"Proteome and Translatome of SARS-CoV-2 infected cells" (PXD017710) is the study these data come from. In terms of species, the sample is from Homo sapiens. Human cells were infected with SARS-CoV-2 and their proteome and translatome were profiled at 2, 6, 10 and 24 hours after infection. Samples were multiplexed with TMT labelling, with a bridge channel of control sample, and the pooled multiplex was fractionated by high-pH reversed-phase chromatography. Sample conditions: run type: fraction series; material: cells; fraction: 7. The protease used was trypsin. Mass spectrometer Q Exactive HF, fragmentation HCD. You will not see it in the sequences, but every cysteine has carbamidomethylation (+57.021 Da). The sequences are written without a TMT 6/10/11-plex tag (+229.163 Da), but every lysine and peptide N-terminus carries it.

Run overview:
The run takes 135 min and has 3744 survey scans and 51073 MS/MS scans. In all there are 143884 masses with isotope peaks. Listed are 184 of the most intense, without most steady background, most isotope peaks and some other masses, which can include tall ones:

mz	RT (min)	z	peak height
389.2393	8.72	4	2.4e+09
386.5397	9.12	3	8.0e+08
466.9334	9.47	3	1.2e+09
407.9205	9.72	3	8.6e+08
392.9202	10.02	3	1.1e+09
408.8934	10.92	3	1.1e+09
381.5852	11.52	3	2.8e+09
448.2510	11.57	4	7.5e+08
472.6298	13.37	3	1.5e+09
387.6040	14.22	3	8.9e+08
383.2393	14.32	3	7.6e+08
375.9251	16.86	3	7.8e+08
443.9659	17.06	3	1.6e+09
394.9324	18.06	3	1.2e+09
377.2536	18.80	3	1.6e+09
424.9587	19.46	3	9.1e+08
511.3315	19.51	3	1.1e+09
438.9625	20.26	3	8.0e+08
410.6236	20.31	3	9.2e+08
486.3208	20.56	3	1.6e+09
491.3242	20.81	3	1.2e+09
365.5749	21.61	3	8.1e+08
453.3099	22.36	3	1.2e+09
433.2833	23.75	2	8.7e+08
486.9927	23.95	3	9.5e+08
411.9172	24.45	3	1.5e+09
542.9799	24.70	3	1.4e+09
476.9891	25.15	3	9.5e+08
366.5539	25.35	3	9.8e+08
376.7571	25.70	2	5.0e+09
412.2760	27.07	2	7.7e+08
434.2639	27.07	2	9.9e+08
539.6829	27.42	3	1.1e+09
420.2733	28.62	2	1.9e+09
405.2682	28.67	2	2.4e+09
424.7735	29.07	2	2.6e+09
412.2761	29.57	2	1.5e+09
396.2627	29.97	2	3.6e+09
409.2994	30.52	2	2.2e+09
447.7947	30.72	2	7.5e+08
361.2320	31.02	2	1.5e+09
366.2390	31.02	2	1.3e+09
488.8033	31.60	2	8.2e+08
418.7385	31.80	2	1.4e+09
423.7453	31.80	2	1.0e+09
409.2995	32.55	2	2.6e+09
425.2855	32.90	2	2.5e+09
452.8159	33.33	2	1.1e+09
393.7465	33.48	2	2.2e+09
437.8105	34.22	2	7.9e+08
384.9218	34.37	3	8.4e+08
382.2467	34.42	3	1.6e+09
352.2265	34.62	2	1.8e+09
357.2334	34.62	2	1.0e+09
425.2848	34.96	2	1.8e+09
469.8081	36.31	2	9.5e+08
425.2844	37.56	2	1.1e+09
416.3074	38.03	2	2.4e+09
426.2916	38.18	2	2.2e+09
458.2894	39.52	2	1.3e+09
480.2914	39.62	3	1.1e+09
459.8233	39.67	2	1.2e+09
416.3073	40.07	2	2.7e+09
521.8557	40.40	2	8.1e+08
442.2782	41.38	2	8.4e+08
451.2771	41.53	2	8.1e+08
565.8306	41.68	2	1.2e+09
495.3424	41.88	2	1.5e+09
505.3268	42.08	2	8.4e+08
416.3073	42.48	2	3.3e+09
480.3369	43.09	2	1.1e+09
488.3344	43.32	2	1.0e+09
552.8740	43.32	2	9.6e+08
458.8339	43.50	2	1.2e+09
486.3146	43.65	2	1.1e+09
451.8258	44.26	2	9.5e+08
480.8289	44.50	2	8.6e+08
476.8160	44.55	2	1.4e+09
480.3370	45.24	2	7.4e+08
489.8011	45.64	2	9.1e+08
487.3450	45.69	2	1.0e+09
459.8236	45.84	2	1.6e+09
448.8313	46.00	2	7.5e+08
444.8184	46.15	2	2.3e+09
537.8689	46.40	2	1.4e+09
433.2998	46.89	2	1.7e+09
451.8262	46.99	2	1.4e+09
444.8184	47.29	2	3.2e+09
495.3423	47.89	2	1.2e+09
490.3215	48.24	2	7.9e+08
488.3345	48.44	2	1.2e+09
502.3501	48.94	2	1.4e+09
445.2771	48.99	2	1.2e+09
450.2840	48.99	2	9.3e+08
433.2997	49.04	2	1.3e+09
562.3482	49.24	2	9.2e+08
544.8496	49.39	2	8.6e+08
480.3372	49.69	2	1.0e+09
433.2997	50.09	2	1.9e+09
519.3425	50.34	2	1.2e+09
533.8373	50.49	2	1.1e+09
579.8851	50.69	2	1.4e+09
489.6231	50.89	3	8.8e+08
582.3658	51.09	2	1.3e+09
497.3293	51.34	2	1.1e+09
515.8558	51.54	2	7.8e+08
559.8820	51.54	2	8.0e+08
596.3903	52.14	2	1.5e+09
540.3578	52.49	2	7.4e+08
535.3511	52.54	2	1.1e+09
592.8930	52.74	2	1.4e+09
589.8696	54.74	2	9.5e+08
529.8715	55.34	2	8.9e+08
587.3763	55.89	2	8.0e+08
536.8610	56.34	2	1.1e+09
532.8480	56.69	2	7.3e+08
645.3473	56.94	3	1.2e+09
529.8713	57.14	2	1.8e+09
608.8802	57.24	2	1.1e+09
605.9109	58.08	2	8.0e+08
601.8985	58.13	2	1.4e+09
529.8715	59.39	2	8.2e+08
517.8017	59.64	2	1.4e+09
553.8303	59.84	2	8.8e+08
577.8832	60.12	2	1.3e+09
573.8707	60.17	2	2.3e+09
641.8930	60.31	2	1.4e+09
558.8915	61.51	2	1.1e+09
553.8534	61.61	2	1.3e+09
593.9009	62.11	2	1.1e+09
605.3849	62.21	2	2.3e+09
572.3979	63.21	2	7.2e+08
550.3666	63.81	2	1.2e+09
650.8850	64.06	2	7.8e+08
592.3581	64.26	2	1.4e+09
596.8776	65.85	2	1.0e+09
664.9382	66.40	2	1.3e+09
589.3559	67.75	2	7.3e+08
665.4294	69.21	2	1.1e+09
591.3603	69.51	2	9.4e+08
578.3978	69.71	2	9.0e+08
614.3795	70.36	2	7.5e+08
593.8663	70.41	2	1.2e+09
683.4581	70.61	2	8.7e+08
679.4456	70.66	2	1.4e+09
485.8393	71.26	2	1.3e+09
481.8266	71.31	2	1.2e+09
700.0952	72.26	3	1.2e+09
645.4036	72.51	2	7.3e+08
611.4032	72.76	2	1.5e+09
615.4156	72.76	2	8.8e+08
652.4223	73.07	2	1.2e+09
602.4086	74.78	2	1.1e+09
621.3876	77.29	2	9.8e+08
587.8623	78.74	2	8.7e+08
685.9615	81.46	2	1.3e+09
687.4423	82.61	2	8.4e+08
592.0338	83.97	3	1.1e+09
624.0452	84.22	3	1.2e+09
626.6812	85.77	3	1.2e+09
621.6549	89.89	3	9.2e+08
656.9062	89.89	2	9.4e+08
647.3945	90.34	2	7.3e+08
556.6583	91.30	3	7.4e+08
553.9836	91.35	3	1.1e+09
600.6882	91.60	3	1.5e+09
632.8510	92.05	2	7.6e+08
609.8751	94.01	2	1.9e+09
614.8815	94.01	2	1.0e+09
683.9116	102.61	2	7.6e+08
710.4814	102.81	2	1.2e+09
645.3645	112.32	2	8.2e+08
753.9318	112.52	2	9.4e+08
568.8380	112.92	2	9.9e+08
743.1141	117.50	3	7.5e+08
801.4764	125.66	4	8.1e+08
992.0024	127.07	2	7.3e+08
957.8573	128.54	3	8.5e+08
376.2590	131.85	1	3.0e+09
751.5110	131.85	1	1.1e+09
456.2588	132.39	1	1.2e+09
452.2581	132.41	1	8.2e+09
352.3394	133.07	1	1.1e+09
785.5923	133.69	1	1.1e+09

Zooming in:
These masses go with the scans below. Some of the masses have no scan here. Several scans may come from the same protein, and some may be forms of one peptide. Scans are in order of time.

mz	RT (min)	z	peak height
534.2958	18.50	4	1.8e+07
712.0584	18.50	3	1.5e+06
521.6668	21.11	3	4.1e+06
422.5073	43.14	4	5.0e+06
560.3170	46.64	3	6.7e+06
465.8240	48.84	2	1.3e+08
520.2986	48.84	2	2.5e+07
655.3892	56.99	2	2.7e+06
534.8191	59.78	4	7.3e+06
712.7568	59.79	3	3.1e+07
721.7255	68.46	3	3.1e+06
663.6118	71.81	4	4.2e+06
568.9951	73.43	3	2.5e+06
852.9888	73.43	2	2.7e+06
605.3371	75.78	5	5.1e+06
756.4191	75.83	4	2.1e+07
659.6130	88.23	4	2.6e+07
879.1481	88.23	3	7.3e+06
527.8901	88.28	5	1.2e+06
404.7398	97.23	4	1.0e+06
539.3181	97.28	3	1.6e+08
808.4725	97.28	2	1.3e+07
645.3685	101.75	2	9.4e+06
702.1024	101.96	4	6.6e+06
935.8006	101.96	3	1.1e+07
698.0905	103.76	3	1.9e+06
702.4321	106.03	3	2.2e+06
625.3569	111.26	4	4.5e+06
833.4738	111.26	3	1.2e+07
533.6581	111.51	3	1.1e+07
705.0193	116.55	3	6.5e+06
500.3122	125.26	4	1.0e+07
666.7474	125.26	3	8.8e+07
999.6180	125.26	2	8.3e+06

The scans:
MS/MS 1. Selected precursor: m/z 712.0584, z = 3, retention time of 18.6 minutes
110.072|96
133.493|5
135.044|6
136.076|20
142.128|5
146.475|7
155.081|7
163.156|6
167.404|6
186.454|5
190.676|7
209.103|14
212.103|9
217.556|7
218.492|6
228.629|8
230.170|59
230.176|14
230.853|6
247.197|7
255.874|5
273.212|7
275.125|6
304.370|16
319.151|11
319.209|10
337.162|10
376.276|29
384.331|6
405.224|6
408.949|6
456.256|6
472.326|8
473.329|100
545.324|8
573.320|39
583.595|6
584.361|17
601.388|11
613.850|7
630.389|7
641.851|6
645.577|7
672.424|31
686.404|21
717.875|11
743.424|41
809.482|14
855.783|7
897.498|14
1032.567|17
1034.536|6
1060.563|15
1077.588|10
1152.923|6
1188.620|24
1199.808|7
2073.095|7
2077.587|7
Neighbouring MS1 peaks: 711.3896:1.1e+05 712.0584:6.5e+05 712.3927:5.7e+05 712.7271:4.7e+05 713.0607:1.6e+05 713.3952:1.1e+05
Sequence: AGSQLGPGYQHHAQPK
Assignment confidence: 0.99
Alternatives: nothing close
Peak labels: 110.072 [Imm-H]; 136.076 [Imm-Y]; 155.081 [GP internal]; 209.103 [HA internal]; 212.103 [GPG internal]; 230.170 [intact tag]; 273.212 [a1]; 275.125 [HH internal]; 337.162 [HAQ internal]; 376.276 [y1]; 473.329 [y2]; 545.324 [a4]; 573.320 [b4]; 584.361 [y3-NH3]; 601.388 [y3]; 672.424 [y4]; 686.404 [b5]; 743.424 [b6]; 809.482 [y5]; 897.498 [b8]; 1032.567 [a9]; 1060.563 [b9]; 1188.620 [b10]

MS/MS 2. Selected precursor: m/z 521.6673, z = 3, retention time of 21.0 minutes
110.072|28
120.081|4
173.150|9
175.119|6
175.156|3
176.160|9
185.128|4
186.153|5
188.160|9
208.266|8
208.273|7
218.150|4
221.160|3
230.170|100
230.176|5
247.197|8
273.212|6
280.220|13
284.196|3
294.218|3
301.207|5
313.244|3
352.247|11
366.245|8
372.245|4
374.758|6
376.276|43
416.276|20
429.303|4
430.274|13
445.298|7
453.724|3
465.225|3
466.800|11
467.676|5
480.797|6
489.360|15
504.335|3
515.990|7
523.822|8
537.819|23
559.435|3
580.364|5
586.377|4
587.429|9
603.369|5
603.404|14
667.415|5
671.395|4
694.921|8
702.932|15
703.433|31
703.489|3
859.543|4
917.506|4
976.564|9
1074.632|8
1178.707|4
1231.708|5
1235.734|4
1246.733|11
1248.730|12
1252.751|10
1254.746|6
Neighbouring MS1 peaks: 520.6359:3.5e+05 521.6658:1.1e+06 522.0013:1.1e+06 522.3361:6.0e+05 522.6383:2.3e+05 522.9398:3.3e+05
Sequence: KGSQTNLK
Assignment confidence: 0.99
Alternatives: nothing close
Peak labels: 230.170 [intact tag]; 294.218 [b1²⁺]; 366.245 [b3²⁺]; 376.276 [y1]; 430.274 [b4²⁺]; 480.797 [b5²⁺]; 489.360 [y2]; 515.990 [p-NH3³⁺]; 537.819 [b6²⁺]; 559.435 [a1]; 586.377 [y3-NH3]; 587.429 [b1]; 603.404 [y3]; 703.489 [a3]; 859.543 [b4]; 976.564 [y7]; 1074.632 [b6]

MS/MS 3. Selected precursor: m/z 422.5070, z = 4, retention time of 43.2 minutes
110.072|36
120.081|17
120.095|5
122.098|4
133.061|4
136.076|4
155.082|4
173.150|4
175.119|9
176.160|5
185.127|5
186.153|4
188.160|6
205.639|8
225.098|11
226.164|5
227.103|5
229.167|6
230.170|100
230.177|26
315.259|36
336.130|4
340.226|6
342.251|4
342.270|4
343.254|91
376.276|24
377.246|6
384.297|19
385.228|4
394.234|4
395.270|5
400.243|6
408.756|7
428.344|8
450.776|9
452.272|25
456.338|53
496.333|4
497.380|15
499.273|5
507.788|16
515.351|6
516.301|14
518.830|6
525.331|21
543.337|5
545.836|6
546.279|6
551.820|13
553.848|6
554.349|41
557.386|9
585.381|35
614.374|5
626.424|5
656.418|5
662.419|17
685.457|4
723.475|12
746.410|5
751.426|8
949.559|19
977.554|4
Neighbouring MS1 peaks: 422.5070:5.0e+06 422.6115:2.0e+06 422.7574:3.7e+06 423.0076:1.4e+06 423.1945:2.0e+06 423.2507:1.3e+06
Sequence: LLEAQSHFRK
Assignment confidence: 0.99
Alternatives: nothing close
Peak labels: 110.072 [Imm-H]; 120.081 [Imm-F]; 225.098 [SH internal]; 230.170 [intact tag]; 315.259 [a1]; 340.226 [y3²⁺]; 343.254 [b1]; 376.276 [y1]; 400.243 [y4-NH3²⁺]; 408.756 [y4²⁺]; 428.344 [a2]; 452.272 [y5²⁺]; 456.338 [b2]; 507.788 [y6-NH3²⁺]; 515.351 [y2-NH3]; 516.301 [y6²⁺]; 551.820 [y7²⁺]; 557.386 [a3]; 585.381 [b3]; 656.418 [b4]; 662.419 [y3-NH3]

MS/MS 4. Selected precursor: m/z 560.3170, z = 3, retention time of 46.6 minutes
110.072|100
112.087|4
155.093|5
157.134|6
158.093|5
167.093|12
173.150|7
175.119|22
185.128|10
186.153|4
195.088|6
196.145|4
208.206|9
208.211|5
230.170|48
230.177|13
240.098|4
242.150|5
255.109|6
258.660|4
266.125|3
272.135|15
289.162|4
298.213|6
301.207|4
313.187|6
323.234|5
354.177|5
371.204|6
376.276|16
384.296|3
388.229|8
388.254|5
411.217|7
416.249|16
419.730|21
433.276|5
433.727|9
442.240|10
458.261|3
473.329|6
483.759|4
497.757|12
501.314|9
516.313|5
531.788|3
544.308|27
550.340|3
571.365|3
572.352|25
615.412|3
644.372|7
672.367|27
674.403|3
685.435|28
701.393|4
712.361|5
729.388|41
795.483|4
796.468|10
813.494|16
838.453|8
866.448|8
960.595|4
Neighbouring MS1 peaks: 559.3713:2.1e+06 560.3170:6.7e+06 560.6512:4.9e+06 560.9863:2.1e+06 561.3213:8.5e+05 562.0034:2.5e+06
Sequence: WQQGHQLAIVNR
Assignment confidence: 0.99
Alternatives: nothing close
Peak labels: 110.072 [Imm-H]; 112.087 [Imm-R-NH3]; 157.134 [LA-CO internal]; 158.093 [y1-NH3]; 167.093 [GH-CO internal]; 175.119 [y1]; 185.128 [LA internal]; 195.088 [GH internal]; 230.170 [intact tag]; 242.150 [QL internal]; 266.125 [HQ internal]; 272.135 [y2-NH3]; 289.162 [y2]; 298.213 [LAI internal]; 313.187 [QLA internal]; 371.204 [y3-NH3]; 388.229 [y3]; 388.254 [a1]; 416.249 [b1]; 433.727 [b5²⁺]; 497.757 [b6²⁺]; 501.314 [y4]; 516.313 [a2]; 544.308 [b2]; 572.352 [y5]; 644.372 [a3]; 672.367 [b3]; 685.435 [y6]; 701.393 [a4]; 712.361 [b4-NH3]; 729.388 [b4]; 796.468 [y7-NH3]; 813.494 [y7]; 838.453 [a5]; 866.448 [b5]

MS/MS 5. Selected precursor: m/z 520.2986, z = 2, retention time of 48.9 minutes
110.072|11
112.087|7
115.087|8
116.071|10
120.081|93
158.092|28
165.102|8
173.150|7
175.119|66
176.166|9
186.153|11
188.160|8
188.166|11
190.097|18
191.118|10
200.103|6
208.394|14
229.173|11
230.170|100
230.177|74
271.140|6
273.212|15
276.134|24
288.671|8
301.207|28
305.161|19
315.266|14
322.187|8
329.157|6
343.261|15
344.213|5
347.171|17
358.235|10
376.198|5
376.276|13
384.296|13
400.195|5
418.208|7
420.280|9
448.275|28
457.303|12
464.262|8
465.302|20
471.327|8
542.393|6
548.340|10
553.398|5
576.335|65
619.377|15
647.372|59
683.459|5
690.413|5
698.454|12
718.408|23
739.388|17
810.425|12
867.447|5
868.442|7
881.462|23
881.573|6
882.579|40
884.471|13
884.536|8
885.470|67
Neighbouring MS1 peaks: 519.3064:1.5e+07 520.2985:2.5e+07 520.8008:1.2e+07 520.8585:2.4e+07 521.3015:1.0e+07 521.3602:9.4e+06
Sequence: AFQAAFR
Assignment confidence: 0.99
Alternatives: nothing close
Peak labels: 112.087 [Imm-R-NH3]; 120.081 [Imm-F]; 158.092 [y1-NH3]; 175.119 [y1]; 230.170 [intact tag]; 271.140 [QAA internal]; 273.212 [a1]; 301.207 [b1]; 305.161 [y2-NH3]; 322.187 [y2]; 347.171 [FQA internal]; 376.198 [y3-NH3]; 418.208 [FQAA internal]; 420.280 [a2]; 448.275 [b2]; 464.262 [y4]; 548.340 [a3]; 576.335 [b3]; 619.377 [a4]; 647.372 [b4]; 690.413 [a5]; 718.408 [b5]; 739.388 [y6]

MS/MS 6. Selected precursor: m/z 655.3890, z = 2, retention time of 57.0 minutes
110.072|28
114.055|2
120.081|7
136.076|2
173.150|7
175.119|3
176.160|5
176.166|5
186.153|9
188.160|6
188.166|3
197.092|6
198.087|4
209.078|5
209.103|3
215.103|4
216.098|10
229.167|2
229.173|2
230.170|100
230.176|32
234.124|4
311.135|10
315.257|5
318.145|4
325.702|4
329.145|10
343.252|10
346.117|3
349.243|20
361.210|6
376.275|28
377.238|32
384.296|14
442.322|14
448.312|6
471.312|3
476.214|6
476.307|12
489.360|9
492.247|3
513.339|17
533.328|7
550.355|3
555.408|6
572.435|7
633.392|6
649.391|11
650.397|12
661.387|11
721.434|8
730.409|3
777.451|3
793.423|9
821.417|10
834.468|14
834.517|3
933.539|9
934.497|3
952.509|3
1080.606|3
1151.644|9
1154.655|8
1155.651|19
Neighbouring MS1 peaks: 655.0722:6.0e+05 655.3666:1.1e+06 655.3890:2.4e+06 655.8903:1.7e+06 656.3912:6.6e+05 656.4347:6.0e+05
Sequence: FVGQCIK
Assignment confidence: 0.99
Alternatives: nothing close
Peak labels: 120.081 [Imm-F]; 230.170 [intact tag]; 346.117 [GQC internal]; 349.243 [a1]; 376.275 [y1]; 377.238 [b1]; 448.312 [a2]; 476.307 [b2]; 489.360 [y2]; 533.328 [b3]; 633.392 [a4]; 649.391 [y3]; 661.387 [b4]; 777.451 [y4]; 793.423 [a5]; 821.417 [b5]; 834.468 [y5]; 933.539 [y6]; 934.497 [b6]

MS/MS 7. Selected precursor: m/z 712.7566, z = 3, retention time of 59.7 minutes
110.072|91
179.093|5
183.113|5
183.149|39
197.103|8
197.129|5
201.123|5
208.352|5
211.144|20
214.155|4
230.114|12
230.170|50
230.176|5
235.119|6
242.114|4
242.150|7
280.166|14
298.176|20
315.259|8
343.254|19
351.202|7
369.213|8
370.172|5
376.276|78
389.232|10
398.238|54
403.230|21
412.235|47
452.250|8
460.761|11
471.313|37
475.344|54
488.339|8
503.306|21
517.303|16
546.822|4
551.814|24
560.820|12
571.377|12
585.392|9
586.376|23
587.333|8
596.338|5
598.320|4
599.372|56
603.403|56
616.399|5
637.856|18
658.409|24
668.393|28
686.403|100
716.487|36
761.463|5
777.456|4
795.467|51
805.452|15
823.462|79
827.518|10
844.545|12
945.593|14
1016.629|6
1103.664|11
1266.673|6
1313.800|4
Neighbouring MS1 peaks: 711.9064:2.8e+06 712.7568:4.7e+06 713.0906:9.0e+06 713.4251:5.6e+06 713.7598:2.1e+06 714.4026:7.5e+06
Sequence: LQQSHPLSATQIQVK
Assignment confidence: 0.99
Alternatives: nothing close
Peak labels: 110.072 [Imm-H]; 183.113 [LS-H2O internal]; 183.149 [PL-CO internal]; 201.123 [LS internal]; 211.144 [PL internal]; 214.155 [QI-CO internal]; 230.114 [TQ internal]; 230.170 [intact tag]; 235.119 [HP internal]; 242.150 [QI internal]; 280.166 [PLS-H2O internal]; 298.176 [PLS internal]; 315.259 [a1]; 343.254 [b1]; 369.213 [PLSA internal]; 376.276 [y1]; 403.230 [b5-H2O²⁺]; 412.235 [b5²⁺]; 452.250 [b6-NH3²⁺]; 460.761 [b6²⁺]; 471.313 [b2]; 475.344 [y2]; 517.303 [b7²⁺]; 551.814 [b8-H2O²⁺]; 560.820 [b8²⁺]; 571.377 [a3]; 585.392 [y3-H2O]; 586.376 [y3-NH3]; 587.333 [b9-H2O²⁺]; 596.338 [b9²⁺]; 598.320 [PLSATQ internal]; 599.372 [b3]; 603.403 [y3]; 637.856 [b10-H2O²⁺]; 658.409 [a4]; 668.393 [b4-H2O]; 686.403 [b4]; 716.487 [y4]; 795.467 [a5]; 805.452 [b5-H2O]; 823.462 [b5]; 827.518 [y5-NH3]; 844.545 [y5]; 945.593 [y6]; 1016.629 [y7]; 1103.664 [y8]; 1313.800 [y10]

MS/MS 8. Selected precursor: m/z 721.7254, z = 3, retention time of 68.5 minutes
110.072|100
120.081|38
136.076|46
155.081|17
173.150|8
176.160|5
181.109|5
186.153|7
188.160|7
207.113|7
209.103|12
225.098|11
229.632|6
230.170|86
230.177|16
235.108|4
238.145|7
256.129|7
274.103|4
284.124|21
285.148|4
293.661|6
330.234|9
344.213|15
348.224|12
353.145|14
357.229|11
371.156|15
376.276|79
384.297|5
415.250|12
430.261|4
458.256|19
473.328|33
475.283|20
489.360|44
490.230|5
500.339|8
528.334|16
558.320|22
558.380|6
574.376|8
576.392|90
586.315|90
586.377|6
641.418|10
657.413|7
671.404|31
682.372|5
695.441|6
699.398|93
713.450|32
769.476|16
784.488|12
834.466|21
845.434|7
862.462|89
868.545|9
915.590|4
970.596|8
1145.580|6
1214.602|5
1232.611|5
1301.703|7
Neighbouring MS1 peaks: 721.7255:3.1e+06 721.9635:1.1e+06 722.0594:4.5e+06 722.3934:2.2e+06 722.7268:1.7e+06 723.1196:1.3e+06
Sequence: NNQLYPGESFAHSIK
Assignment confidence: 0.99
Alternatives: nothing close
Peak labels: 110.072 [Imm-H]; 120.081 [Imm-F]; 136.076 [Imm-Y]; 155.081 [PG internal]; 181.109 [AH-CO internal]; 207.113 [SF-CO internal]; 209.103 [AH internal]; 225.098 [HS internal]; 230.170 [intact tag]; 235.108 [SF internal]; 274.103 [GES internal]; 284.124 [PGE internal]; 344.213 [b1]; 348.224 [y4-H2O²⁺]; 357.229 [y4²⁺]; 371.156 [PGES internal]; 376.276 [y1]; 430.261 [a2]; 458.256 [b2]; 489.360 [y2]; 558.320 [a3]; 558.380 [y3-H2O]; 576.392 [y3]; 586.315 [b3]; 671.404 [a4]; 682.372 [b4-NH3]; 695.441 [y4-H2O]; 699.398 [b4]; 713.450 [y4]; 784.488 [y5]; 834.466 [a5]; 845.434 [b5-NH3]; 862.462 [b5]; 1145.580 [b8]; 1214.602 [b9-H2O]; 1232.611 [b9]; 1301.703 [y10]
Probable co-eluting peptide: QGLLQVTPK (2+, m/z 721.46): 415.250 [b2]; 473.328 [y2]; 528.334 [b3]; 574.376 [y3]; 641.418 [b4]; 769.476 [b5]; 868.545 [b6]

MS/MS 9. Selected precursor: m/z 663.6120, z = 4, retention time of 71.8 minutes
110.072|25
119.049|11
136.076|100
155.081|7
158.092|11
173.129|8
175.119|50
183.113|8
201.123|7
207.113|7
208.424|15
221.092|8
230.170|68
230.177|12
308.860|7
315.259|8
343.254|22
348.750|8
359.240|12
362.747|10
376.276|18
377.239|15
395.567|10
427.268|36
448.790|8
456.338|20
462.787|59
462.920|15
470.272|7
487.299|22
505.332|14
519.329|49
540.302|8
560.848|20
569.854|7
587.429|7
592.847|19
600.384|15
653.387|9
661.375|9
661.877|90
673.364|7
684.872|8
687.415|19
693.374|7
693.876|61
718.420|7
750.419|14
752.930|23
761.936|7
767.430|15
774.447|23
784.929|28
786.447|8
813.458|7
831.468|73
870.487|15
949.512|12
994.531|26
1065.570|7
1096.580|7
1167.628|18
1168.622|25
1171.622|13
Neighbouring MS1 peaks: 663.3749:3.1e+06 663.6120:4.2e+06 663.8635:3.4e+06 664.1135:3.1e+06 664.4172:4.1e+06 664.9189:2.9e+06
Sequence: KHEALM[Oxidation]SDLSAYGSSIQALR
Assignment confidence: 0.99
Alternatives: nothing close
Peak labels: 110.072 [Imm-H]; 136.076 [Imm-Y]; 158.092 [y1-NH3]; 173.129 [LS-CO internal]; 175.119 [y1]; 183.113 [LS-H2O internal]; 201.123 [LS internal]; 221.092 [YG internal]; 230.170 [intact tag]; 308.860 [b4³⁺]; 359.240 [y3]; 362.747 [b2²⁺]; 395.567 [b6³⁺]; 427.268 [b3²⁺]; 462.787 [b4²⁺]; 462.920 [b8³⁺]; 470.272 [y4-NH3]; 487.299 [y4]; 519.329 [b5²⁺]; 587.429 [b1]; 592.847 [b6²⁺]; 600.384 [y5]; 684.872 [b8-H2O²⁺]; 687.415 [y6]; 693.876 [b8²⁺]; 750.419 [b9²⁺]; 774.447 [y7]; 784.929 [b10-H2O²⁺]; 813.458 [y8-H2O]; 831.468 [y8]; 994.531 [y9]; 1065.570 [y10]

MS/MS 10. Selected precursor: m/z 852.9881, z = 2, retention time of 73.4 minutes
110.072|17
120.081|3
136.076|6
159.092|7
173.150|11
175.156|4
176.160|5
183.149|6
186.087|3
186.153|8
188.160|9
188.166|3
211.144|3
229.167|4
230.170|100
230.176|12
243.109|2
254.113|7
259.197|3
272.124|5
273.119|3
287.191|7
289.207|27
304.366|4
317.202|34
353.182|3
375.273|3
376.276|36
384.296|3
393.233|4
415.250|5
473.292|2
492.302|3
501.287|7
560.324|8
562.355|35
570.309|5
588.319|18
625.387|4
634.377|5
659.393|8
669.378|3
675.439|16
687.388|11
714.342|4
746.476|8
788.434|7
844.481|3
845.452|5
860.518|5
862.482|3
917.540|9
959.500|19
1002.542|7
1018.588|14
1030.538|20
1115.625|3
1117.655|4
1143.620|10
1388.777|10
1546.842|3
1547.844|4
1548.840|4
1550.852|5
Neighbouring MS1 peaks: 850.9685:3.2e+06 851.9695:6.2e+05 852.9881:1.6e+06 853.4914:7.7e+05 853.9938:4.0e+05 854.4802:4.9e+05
Sequence: SPSSVTGNALWK
Assignment confidence: 0.99
Alternatives: nothing close
Peak labels: 159.092 [Imm-W]; 186.087 [NA internal]; 230.170 [intact tag]; 243.109 [GNA internal]; 254.113 [PSS-H2O internal]; 272.124 [PSS internal]; 273.119 [TGN internal]; 289.207 [a1]; 317.202 [b1]; 376.276 [y1]; 473.292 [a3]; 501.287 [b3]; 560.324 [a4]; 562.355 [y2]; 570.309 [b4-H2O]; 588.319 [b4]; 659.393 [a5]; 669.378 [b5-H2O]; 675.439 [y3]; 687.388 [b5]; 746.476 [y4]; 788.434 [b6]; 844.481 [p-NH3²⁺]; 845.452 [b7]; 860.518 [y5]; 917.540 [y6]; 959.500 [b8]; 1002.542 [a9]; 1018.588 [y7]; 1030.538 [b9]; 1115.625 [a10]; 1117.655 [y8]; 1143.620 [b10]; 1388.777 [y11]

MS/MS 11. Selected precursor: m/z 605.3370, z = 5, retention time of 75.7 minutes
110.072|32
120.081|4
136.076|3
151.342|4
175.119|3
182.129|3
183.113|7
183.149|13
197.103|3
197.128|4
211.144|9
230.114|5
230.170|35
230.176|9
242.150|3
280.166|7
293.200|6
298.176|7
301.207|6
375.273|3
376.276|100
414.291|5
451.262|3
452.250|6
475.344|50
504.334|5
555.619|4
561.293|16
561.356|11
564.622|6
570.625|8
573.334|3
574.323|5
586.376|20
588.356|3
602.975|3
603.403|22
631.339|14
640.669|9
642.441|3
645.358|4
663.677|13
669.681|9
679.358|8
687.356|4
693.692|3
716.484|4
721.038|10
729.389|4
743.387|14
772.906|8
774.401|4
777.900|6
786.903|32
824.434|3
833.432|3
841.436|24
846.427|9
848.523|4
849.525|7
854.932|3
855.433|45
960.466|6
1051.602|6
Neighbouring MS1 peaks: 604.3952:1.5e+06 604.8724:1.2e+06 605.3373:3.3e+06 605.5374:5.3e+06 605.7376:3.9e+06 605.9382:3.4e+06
Compared with scan 7, the neutral mass is about 886.40 Da heavier. Recurring here: that scan's y1, y2, y3 and y4. Shifted by that mass, divided by the ion's charge: scan 7's b5²⁺ to 855.433 (b13²⁺ here).
Sequence: ALCAEADRLQQSHPLSATQIQVK
Assignment confidence: 0.99
Alternatives: nothing close
Peak labels: 110.072 [Imm-H]; 183.149 [PL-CO internal]; 211.144 [PL internal]; 230.114 [TQ internal]; 230.170 [intact tag]; 242.150 [LQ internal]; 280.166 [PLS-H2O internal]; 298.176 [PLS internal]; 301.207 [b1]; 376.276 [y1]; 414.291 [b2]; 475.344 [y2]; 570.625 [b13³⁺]; 574.323 [b3]; 586.376 [y3-NH3]; 602.975 [b14³⁺]; 603.403 [y3]; 640.669 [b15³⁺]; 645.358 [b4]; 669.681 [b16³⁺]; 679.358 [b10²⁺]; 716.484 [y4]; 743.387 [b11²⁺]; 774.401 [b5]; 777.900 [b12-H2O²⁺]; 786.903 [b12²⁺]; 846.427 [b13-H2O²⁺]; 855.433 [b13²⁺]; 960.466 [b7]

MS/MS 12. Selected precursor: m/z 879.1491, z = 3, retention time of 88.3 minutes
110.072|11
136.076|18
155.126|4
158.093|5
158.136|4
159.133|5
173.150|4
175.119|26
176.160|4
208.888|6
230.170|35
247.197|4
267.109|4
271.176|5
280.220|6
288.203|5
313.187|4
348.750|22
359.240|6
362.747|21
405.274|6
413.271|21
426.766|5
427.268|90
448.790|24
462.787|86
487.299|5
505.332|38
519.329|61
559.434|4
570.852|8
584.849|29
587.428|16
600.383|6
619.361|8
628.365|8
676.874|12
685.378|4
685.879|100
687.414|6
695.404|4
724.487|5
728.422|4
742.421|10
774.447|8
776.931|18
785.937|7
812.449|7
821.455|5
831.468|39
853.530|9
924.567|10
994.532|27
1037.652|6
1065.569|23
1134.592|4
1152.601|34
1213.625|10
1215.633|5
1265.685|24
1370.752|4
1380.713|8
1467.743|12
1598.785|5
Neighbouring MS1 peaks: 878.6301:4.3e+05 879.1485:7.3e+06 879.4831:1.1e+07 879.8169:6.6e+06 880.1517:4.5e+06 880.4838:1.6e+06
Relative to scan 9, this peptide measures about 15.99 Da lighter. Recurring here: that scan's y3, y4, y5, y6, y7, y8, y9 and y10. Moved by the same mass, divided by the ion's charge: scan 9's b6²⁺ to 584.849, b8²⁺ to 685.879, b9²⁺ to 742.421.
Sequence: KHEALMSDLSAYGSSIQALR
Assignment confidence: 0.99
Alternatives: nothing close
Peak labels: 110.072 [Imm-H]; 136.076 [Imm-Y]; 158.093 [y1-NH3]; 175.119 [y1]; 230.170 [intact tag]; 267.109 [HE internal]; 271.176 [y2-NH3]; 288.203 [y2]; 313.187 [IQA internal]; 359.240 [y3]; 362.747 [b2²⁺]; 427.268 [b3²⁺]; 462.787 [b4²⁺]; 487.299 [y4]; 519.329 [b5²⁺]; 559.434 [a1]; 584.849 [b6²⁺]; 587.428 [b1]; 600.383 [y5]; 619.361 [b7-H2O²⁺]; 628.365 [b7²⁺]; 676.874 [b8-H2O²⁺]; 685.879 [b8²⁺]; 687.414 [y6]; 724.487 [b2]; 742.421 [b9²⁺]; 774.447 [y7]; 776.931 [b10-H2O²⁺]; 785.937 [b10²⁺]; 812.449 [b11-H2O²⁺]; 821.455 [b11²⁺]; 831.468 [y8]; 853.530 [b3]; 924.567 [b4]; 994.532 [y9]; 1037.652 [b5]; 1065.569 [y10]; 1134.592 [y11-H2O]; 1152.601 [y11]; 1265.685 [y12]; 1370.752 [b8]; 1380.713 [y13]; 1467.743 [y14]; 1598.785 [y15]

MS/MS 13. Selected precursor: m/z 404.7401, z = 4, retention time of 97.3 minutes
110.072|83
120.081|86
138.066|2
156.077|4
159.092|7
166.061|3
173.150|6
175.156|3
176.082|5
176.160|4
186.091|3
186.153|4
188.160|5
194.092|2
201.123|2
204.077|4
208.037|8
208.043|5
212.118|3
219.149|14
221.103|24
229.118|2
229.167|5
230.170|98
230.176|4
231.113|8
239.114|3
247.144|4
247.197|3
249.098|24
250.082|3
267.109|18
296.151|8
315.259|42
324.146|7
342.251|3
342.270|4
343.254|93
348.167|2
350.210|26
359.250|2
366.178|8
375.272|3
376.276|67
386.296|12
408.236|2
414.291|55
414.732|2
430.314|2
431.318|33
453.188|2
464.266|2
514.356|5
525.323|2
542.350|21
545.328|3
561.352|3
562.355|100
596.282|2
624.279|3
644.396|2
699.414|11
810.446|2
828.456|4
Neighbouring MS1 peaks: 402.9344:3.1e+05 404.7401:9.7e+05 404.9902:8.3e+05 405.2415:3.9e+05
Sequence: LAQFVEHWK
Assignment confidence: 0.99
Alternatives: nothing close
Peak labels: 110.072 [Imm-H]; 120.081 [Imm-F]; 159.092 [Imm-W]; 201.123 [VE-CO internal]; 219.149 [FV-CO internal]; 229.118 [VE internal]; 230.170 [intact tag]; 239.114 [EH-CO internal]; 247.144 [FV internal]; 249.098 [EH-H2O internal]; 267.109 [EH internal]; 296.151 [HW-CO internal]; 315.259 [a1]; 324.146 [HW internal]; 343.254 [b1]; 348.167 [VEH-H2O internal]; 350.210 [y3²⁺]; 359.250 [y1-NH3]; 366.178 [VEH internal]; 376.276 [y1]; 386.296 [a2]; 414.291 [b2]; 414.732 [y4²⁺]; 453.188 [EHW internal]; 464.266 [y5²⁺]; 514.356 [a3]; 525.323 [b3-NH3]; 542.350 [b3]; 545.328 [y2-NH3]; 562.355 [y2]; 699.414 [y3]; 810.446 [y4-H2O]; 828.456 [y4]

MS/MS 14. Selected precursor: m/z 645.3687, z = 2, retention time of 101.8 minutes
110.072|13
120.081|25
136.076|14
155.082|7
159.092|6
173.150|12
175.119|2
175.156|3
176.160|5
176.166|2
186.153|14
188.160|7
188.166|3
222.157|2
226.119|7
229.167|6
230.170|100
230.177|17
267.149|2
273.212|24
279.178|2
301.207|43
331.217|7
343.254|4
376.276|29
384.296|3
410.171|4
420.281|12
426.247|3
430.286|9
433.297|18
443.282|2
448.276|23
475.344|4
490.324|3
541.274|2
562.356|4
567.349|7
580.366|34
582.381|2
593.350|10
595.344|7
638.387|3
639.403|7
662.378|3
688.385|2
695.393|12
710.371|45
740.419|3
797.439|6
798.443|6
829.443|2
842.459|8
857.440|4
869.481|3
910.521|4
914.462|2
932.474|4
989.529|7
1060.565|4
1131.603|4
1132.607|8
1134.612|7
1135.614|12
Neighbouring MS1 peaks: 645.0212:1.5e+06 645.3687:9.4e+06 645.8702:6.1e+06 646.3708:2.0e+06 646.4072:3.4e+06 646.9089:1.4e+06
Sequence: AFFDFGK
Assignment confidence: 0.99
Alternatives: nothing close
Peak labels: 120.081 [Imm-F]; 230.170 [intact tag]; 273.212 [a1]; 301.207 [b1]; 376.276 [y1]; 410.171 [FFD internal]; 420.281 [a2]; 433.297 [y2]; 448.276 [b2]; 562.356 [y3-H2O]; 567.349 [a3]; 580.366 [y3]; 595.344 [b3]; 695.393 [y4]; 710.371 [b4]; 829.443 [a5]; 842.459 [y5]; 857.440 [b5]; 914.462 [b6]; 989.529 [y6]

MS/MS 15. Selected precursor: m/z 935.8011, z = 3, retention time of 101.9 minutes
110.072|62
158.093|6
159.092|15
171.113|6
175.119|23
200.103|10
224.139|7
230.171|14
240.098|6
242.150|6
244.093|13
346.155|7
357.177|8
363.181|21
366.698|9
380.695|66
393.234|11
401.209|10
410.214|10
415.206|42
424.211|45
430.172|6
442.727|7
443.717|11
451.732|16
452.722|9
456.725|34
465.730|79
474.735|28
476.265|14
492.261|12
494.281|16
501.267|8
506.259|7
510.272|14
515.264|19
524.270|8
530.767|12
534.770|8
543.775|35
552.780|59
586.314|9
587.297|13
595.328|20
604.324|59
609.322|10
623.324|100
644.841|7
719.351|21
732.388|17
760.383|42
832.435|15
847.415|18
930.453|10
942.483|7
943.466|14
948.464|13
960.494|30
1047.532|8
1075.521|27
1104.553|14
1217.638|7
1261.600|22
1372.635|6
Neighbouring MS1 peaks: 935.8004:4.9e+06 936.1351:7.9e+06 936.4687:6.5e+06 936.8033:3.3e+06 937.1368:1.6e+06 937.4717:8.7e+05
Sequence: YTEHSTVGLAQQWDQLDQLGMR
Assignment confidence: 0.99
Alternatives: nothing close
Peak labels: 110.072 [Imm-H]; 158.093 [y1-NH3]; 159.092 [Imm-W]; 171.113 [GL internal]; 175.119 [y1]; 200.103 [AQ internal]; 230.171 [intact tag]; 242.150 [QL internal]; 244.093 [DQ internal]; 346.155 [y3-NH3]; 357.177 [DQL internal]; 363.181 [y3]; 380.695 [b4²⁺]; 393.234 [b1]; 415.206 [b5-H2O²⁺]; 424.211 [b5²⁺]; 430.172 [QWD internal]; 465.730 [b6-H2O²⁺]; 474.735 [b6²⁺]; 476.265 [y4]; 494.281 [b2]; 515.264 [b7-H2O²⁺]; 524.270 [b7²⁺]; 543.775 [b8-H2O²⁺]; 552.780 [b8²⁺]; 587.297 [y5-NH3]; 595.328 [a3]; 604.324 [y5]; 609.322 [b9²⁺]; 623.324 [b3]; 644.841 [b10²⁺]; 719.351 [y6]; 732.388 [a4]; 760.383 [b4]; 832.435 [y7]; 847.415 [b5]; 930.453 [b6-H2O]; 942.483 [y8-H2O]; 943.466 [y8-NH3]; 948.464 [b6]; 960.494 [y8]; 1047.532 [b7]; 1075.521 [y9]; 1104.553 [b8]; 1217.638 [b9]; 1261.600 [y10]; 1372.635 [y11-NH3]

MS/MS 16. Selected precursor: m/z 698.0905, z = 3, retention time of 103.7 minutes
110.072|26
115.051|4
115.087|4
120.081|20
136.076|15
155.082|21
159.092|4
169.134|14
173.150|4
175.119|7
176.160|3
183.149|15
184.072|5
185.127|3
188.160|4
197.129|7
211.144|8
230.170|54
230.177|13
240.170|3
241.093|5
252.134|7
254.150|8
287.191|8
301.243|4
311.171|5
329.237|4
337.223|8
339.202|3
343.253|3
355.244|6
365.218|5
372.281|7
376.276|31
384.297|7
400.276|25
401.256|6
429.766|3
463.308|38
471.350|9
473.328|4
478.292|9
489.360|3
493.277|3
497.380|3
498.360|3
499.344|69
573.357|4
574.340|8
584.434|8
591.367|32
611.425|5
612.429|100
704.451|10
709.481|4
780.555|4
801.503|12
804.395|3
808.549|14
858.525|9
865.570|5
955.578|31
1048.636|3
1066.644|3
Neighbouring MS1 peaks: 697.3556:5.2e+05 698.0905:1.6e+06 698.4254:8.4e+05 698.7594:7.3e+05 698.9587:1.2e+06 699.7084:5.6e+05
Sequence: GLVLPVGGGSAPGPLQSK
Assignment confidence: 0.99
Alternatives: nothing close
Peak labels: 115.051 [GG internal]; 155.082 [PG internal]; 169.134 [PV-CO internal]; 183.149 [LP-CO internal]; 197.129 [PV internal]; 211.144 [LP internal]; 230.170 [intact tag]; 252.134 [PGP internal]; 254.150 [PVG internal]; 287.191 [b1]; 311.171 [PVGG internal]; 339.202 [PLQ internal]; 365.218 [PGPL internal]; 372.281 [a2]; 376.276 [y1]; 400.276 [b2]; 401.256 [y5²⁺]; 429.766 [y6²⁺]; 463.308 [y2]; 471.350 [a3]; 478.292 [y7²⁺]; 493.277 [PGPLQ internal]; 499.344 [b3]; 573.357 [y3-H2O]; 574.340 [y3-NH3]; 584.434 [a4]; 591.367 [y3]; 612.429 [b4]; 704.451 [y4]; 709.481 [b5]; 780.555 [a6]; 801.503 [y5]; 808.549 [b6]; 858.525 [y6]; 865.570 [b7]; 955.578 [y7]; 1048.636 [b10-H2O]; 1066.644 [b10]

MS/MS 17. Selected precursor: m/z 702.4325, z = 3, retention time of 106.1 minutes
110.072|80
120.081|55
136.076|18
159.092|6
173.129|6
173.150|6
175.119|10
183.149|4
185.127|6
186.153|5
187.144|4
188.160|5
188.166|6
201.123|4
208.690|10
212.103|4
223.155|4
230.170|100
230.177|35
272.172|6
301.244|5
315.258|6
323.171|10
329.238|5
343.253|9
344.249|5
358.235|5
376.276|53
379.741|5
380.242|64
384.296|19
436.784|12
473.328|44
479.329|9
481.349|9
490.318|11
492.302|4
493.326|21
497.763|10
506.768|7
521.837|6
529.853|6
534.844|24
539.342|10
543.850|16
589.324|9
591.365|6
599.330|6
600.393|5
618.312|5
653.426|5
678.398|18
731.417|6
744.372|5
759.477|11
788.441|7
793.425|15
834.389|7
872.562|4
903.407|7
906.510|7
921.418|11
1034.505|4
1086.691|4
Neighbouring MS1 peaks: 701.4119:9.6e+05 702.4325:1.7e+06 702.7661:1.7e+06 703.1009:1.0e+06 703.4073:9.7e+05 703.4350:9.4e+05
Sequence: KGDILTLLN[Deamidated]STNK
Assignment confidence: 0.99
Alternatives: nothing close
Peak labels: 230.170 [intact tag]; 376.276 [y1]; 380.242 [b3²⁺]; 436.784 [b4²⁺]; 490.318 [y2]; 493.326 [b5²⁺]; 534.844 [b6-H2O²⁺]; 543.850 [b6²⁺]; 591.365 [y3]; 600.393 [b7²⁺]; 678.398 [y4]; 731.417 [y11²⁺]; 759.477 [b3]; 793.425 [y5]; 872.562 [b4]; 906.510 [y6]; 1086.691 [b6]

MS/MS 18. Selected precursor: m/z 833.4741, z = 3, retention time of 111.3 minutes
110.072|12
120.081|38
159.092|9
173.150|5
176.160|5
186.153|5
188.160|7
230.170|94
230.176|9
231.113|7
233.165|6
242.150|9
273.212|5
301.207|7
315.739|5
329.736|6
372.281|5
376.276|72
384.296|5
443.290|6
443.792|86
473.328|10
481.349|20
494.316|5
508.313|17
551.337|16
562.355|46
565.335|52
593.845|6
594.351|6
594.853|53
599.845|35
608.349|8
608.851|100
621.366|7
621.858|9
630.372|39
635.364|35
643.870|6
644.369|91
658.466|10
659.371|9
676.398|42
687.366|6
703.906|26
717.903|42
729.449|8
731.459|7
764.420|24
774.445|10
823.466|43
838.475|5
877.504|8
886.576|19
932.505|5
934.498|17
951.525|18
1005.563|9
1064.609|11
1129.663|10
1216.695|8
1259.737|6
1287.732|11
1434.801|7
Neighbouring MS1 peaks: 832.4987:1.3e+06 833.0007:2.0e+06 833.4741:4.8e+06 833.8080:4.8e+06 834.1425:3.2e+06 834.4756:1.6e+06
Sequence: AKLDENSAFLQFNWK
Assignment confidence: 0.99
Alternatives: nothing close
Peak labels: 120.081 [Imm-F]; 159.092 [Imm-W]; 230.170 [intact tag]; 242.150 [LQ internal]; 273.212 [a1]; 301.207 [b1]; 329.736 [b2²⁺]; 376.276 [y1]; 443.792 [b4²⁺]; 508.313 [b5²⁺]; 562.355 [y2]; 565.335 [b6²⁺]; 599.845 [b7-H2O²⁺]; 608.851 [b7²⁺]; 635.364 [b8-H2O²⁺]; 644.369 [b8²⁺]; 658.466 [b2]; 659.371 [y3-NH3]; 676.398 [y3]; 717.903 [b9²⁺]; 774.445 [b10²⁺]; 823.466 [y4]; 838.475 [b11²⁺]; 886.576 [b4]; 934.498 [y5-NH3]; 951.525 [y5]; 1064.609 [y6]; 1129.663 [b6]; 1216.695 [b7]; 1259.737 [a8]; 1287.732 [b8]; 1434.801 [b9]

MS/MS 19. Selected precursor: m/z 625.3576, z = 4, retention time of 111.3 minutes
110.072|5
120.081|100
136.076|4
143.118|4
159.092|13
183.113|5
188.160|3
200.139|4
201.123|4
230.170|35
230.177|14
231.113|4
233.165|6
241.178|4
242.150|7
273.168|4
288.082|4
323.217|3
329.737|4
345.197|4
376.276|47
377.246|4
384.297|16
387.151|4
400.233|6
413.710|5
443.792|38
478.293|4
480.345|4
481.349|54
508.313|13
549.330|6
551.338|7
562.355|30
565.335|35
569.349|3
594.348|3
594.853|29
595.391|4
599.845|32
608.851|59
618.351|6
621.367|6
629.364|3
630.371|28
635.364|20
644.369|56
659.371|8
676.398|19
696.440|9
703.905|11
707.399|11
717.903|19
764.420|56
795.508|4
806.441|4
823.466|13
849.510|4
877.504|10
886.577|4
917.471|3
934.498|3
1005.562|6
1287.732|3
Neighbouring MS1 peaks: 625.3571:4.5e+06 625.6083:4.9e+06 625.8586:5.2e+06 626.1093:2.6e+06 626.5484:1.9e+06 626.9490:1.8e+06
Same neutral mass as scan 18, in a different charge state and at about the same time. The peaks in common include that scan's b7²⁺, b8, b8²⁺, b9²⁺, y1, y2, y3 and y4.
Sequence: AKLDENSAFLQFNWK
Assignment confidence: 0.99
Alternatives: nothing close
Peak labels: 120.081 [Imm-F]; 159.092 [Imm-W]; 230.170 [intact tag]; 242.150 [LQ internal]; 273.168 [y2-NH3²⁺]; 329.737 [b2²⁺]; 376.276 [y1]; 443.792 [b4²⁺]; 508.313 [b5²⁺]; 562.355 [y2]; 565.335 [b6²⁺]; 599.845 [b7-H2O²⁺]; 608.851 [b7²⁺]; 635.364 [b8-H2O²⁺]; 644.369 [b8²⁺]; 659.371 [y3-NH3]; 676.398 [y3]; 717.903 [b9²⁺]; 806.441 [y4-NH3]; 823.466 [y4]; 886.577 [b4]; 934.498 [y5-NH3]; 1287.732 [b8]

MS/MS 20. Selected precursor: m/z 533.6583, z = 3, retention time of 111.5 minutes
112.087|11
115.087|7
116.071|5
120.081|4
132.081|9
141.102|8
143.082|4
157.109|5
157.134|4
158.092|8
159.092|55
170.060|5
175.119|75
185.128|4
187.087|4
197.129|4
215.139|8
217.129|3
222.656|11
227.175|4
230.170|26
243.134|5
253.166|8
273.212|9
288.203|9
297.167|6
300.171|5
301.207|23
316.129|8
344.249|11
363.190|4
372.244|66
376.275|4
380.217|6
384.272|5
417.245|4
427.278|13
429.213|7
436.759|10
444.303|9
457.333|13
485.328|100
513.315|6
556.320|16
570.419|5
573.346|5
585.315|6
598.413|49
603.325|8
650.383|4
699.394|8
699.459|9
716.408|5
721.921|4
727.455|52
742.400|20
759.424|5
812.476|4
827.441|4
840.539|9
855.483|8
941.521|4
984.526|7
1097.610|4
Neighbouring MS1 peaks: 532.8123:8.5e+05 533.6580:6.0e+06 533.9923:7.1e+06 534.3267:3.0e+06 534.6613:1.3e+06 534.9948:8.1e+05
Sequence: AALLELWELRR
Assignment confidence: 0.99
Alternatives: nothing close
Peak labels: 112.087 [Imm-R-NH3]; 157.109 [y1-H2O]; 157.134 [AL-CO internal]; 158.092 [y1-NH3]; 159.092 [Imm-W]; 175.119 [y1]; 185.128 [AL internal]; 215.139 [LE-CO internal]; 222.656 [y3²⁺]; 227.175 [LL internal]; 230.170 [intact tag]; 243.134 [LE internal]; 273.212 [a1]; 300.171 [LW internal]; 301.207 [b1]; 316.129 [WE internal]; 344.249 [a2]; 372.244 [b2]; 380.217 [y5²⁺]; 427.278 [y3-NH3]; 429.213 [ELW internal]; 436.759 [y6²⁺]; 444.303 [y3]; 457.333 [a3]; 485.328 [b3]; 556.320 [y4-NH3]; 570.419 [a4]; 573.346 [y4]; 585.315 [WELR internal]; 598.413 [b4]; 699.459 [a5]; 727.455 [b5]; 742.400 [y5-NH3]; 759.424 [y5]; 840.539 [b6]; 855.483 [y6-NH3]; 984.526 [y7-NH3]; 1097.610 [y8-NH3]

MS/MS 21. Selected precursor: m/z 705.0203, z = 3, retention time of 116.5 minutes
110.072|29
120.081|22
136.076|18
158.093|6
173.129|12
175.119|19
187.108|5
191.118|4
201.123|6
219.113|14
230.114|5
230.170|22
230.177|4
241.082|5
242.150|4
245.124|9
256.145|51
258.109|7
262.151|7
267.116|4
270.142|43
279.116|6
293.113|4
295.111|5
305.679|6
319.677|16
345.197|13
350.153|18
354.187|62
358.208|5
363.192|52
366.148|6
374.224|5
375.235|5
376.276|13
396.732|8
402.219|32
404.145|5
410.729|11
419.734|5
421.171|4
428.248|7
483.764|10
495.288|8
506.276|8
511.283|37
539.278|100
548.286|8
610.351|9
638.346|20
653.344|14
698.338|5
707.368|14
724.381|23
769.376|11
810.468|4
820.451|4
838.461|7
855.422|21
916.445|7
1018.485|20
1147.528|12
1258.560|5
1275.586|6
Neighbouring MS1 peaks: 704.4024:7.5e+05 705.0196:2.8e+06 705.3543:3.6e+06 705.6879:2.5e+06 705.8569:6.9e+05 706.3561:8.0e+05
Sequence: DGHVSLQEYMAFMISR
Assignment confidence: 0.99
Alternatives: nothing close
Peak labels: 110.072 [Imm-H]; 120.081 [Imm-F]; 136.076 [Imm-Y]; 158.093 [y1-NH3]; 173.129 [SL-CO internal]; 175.119 [y1]; 187.108 [VS internal]; 191.118 [AF-CO internal]; 201.123 [SL internal]; 219.113 [AF internal]; 230.114 [QE-CO internal]; 230.170 [intact tag]; 242.150 [LQ internal]; 245.124 [y2-NH3]; 258.109 [QE internal]; 262.151 [y2]; 267.116 [YM-CO internal]; 270.142 [b3²⁺]; 279.116 [FM internal]; 293.113 [EY internal]; 295.111 [YM internal]; 319.677 [b4²⁺]; 345.197 [b1]; 350.153 [MAF internal]; 354.187 [b5-H2O²⁺]; 358.208 [y3-NH3]; 363.192 [b5²⁺]; 366.148 [YMA internal]; 374.224 [a2]; 375.235 [y3]; 402.219 [b2]; 410.729 [b6-H2O²⁺]; 419.734 [b6²⁺]; 421.171 [QEY internal]; 428.248 [VSLQ internal]; 483.764 [b7²⁺]; 506.276 [y4]; 511.283 [a3]; 539.278 [b3]; 548.286 [b8²⁺]; 610.351 [a4]; 638.346 [b4]; 653.344 [y5]; 707.368 [b5-H2O]; 724.381 [y6]; 810.468 [a6]; 820.451 [b6-H2O]; 838.461 [b6]; 855.422 [y7]; 1018.485 [y8]; 1147.528 [y9]; 1258.560 [y10-NH3]; 1275.586 [y10]

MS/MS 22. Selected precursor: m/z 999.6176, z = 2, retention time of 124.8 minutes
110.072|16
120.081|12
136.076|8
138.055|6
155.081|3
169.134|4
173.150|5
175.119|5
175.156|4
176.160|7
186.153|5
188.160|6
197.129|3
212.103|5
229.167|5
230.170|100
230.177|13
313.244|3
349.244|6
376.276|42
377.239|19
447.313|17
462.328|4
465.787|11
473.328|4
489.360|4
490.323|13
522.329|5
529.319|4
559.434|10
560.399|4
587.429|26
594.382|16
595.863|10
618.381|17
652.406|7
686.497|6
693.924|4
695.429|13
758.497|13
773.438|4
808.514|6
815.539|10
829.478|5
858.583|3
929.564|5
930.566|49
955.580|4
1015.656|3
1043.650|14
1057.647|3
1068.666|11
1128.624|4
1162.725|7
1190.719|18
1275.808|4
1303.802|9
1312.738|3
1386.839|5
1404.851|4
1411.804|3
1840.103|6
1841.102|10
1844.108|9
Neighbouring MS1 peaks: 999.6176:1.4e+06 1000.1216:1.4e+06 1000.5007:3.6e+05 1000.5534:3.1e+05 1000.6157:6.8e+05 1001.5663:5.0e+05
Sequence: KVEDLFLTFAK
Assignment confidence: 0.99
Alternatives: nothing close
Peak labels: 120.081 [Imm-F]; 230.170 [intact tag]; 376.276 [y1]; 447.313 [y2]; 522.329 [b5²⁺]; 559.434 [a1]; 587.429 [b1]; 594.382 [y3]; 595.863 [b6²⁺]; 652.406 [b7²⁺]; 686.497 [b2]; 693.924 [b8-H2O²⁺]; 695.429 [y4]; 808.514 [y5]; 815.539 [b3]; 930.566 [b4]; 955.580 [y6]; 1015.656 [a5]; 1043.650 [b5]; 1068.666 [y7]; 1162.725 [a6]; 1190.719 [b6]; 1275.808 [a7]; 1303.802 [b7]; 1312.738 [y9]; 1386.839 [b8-H2O]; 1404.851 [b8]; 1411.804 [y10]
Probable co-eluting peptide: FIQPNIGELPTALK (2+, m/z 1000.10): 489.360 [y2]; 490.323 [b2]; 560.399 [y3]; 618.381 [b3]; 758.497 [y5]; 829.478 [b5]; 1057.647 [y8]; 1128.624 [b8]

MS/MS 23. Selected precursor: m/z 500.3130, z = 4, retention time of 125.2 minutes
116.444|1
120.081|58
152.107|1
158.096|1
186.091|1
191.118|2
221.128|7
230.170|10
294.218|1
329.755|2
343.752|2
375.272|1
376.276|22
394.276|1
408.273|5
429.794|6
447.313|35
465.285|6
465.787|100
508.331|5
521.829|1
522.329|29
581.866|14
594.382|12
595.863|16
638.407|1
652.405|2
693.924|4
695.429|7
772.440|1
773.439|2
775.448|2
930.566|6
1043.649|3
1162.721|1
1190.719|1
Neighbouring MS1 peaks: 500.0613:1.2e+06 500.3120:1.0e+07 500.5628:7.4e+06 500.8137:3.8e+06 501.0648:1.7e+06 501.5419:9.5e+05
The same neutral mass as scan 22, in a different charge state and at about the same time. Recurring here: scan 22's b5²⁺, b6, b6²⁺, b7²⁺, y1, y2, y3 and y4.
Sequence: KVEDLFLTFAK
Assignment confidence: 0.99
Alternatives: nothing close
Peak labels: 120.081 [Imm-F]; 230.170 [intact tag]; 294.218 [b1²⁺]; 343.752 [b2²⁺]; 376.276 [y1]; 408.273 [b3²⁺]; 447.313 [y2]; 465.787 [b4²⁺]; 522.329 [b5²⁺]; 594.382 [y3]; 595.863 [b6²⁺]; 652.405 [b7²⁺]; 693.924 [b8-H2O²⁺]; 695.429 [y4]; 930.566 [b4]; 1043.649 [b5]; 1162.721 [a6]; 1190.719 [b6]

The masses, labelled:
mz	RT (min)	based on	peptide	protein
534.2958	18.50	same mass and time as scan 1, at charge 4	AGSQLGPGYQHHAQPK	KIF23
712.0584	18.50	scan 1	AGSQLGPGYQHHAQPK	KIF23
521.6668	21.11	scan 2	KGSQTNLK	KIF23
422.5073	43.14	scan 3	LLEAQSHFRK	SPTAN1
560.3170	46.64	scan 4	WQQGHQLAIVNR	PRORP
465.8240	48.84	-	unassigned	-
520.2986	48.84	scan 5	AFQAAFR	NCAPD2
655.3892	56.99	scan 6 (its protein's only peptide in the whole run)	FVGQCIK	ZNHIT6 (rests on one peptide)
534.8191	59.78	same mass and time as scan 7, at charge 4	LQQSHPLSATQIQVK	SPTAN1
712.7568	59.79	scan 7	LQQSHPLSATQIQVK	SPTAN1
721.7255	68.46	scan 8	NNQLYPGESFAHSIK	PRORP
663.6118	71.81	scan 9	KHEALM[Oxidation]SDLSAYGSSIQALR	SPTAN1
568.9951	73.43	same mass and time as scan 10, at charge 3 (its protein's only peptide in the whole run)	SPSSVTGNALWK	TERF2IP (rests on one peptide)
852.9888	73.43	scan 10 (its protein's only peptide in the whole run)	SPSSVTGNALWK	TERF2IP (rests on one peptide)
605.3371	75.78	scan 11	ALCAEADRLQQSHPLSATQIQVK	SPTAN1
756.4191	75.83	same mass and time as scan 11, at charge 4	ALCAEADRLQQSHPLSATQIQVK	SPTAN1
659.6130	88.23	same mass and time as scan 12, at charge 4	KHEALMSDLSAYGSSIQALR	SPTAN1
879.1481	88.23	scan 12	KHEALMSDLSAYGSSIQALR	SPTAN1
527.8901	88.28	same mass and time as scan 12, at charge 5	KHEALMSDLSAYGSSIQALR	SPTAN1
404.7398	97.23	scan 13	LAQFVEHWK	SPTAN1
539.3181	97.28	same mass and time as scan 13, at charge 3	LAQFVEHWK	SPTAN1
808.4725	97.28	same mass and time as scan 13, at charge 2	LAQFVEHWK	SPTAN1
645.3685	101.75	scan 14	AFFDFGK	PRORP
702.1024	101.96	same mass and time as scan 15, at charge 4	YTEHSTVGLAQQWDQLDQLGMR	SPTAN1
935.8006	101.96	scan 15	YTEHSTVGLAQQWDQLDQLGMR	SPTAN1
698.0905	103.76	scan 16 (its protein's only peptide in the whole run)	GLVLPVGGGSAPGPLQSK	MED25 (rests on one peptide)
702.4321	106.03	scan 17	KGDILTLLN[Deamidated]STNK	SPTAN1
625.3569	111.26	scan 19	AKLDENSAFLQFNWK	SPTAN1
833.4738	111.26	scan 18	AKLDENSAFLQFNWK	SPTAN1
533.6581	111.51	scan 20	AALLELWELRR	SPTAN1
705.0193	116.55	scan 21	DGHVSLQEYMAFMISR	SPTAN1
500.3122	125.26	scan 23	KVEDLFLTFAK	SPTAN1
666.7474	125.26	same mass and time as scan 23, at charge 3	KVEDLFLTFAK	SPTAN1
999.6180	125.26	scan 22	KVEDLFLTFAK	SPTAN1

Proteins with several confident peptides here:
- Scans 1 and 2: 2 peptides of Kinesin-like protein KIF23 (KIF23, Q02241). These scans cover residues 16-23 and 941-956 of its 960 residues.
- Scans 3, 7, 9, 11, 12, 13, 15, 17, 18, 19, 20, 21, 22 and 23: 11 peptides of Spectrin alpha chain, non-erythrocytic 1 (SPTAN1, Q13813). These scans cover residues 313-335, 450-460, 931-950, 990-1002, 1845-1853, 1970-1984, 2079-2098, 2282-2303 and 2383-2398 of its 2472 residues.
- Scans 4, 8 and 14: 3 peptides of Mitochondrial ribonuclease P catalytic subunit (PRORP, O15091). These scans cover residues 284-290, 310-324 and 520-531 of its 583 residues.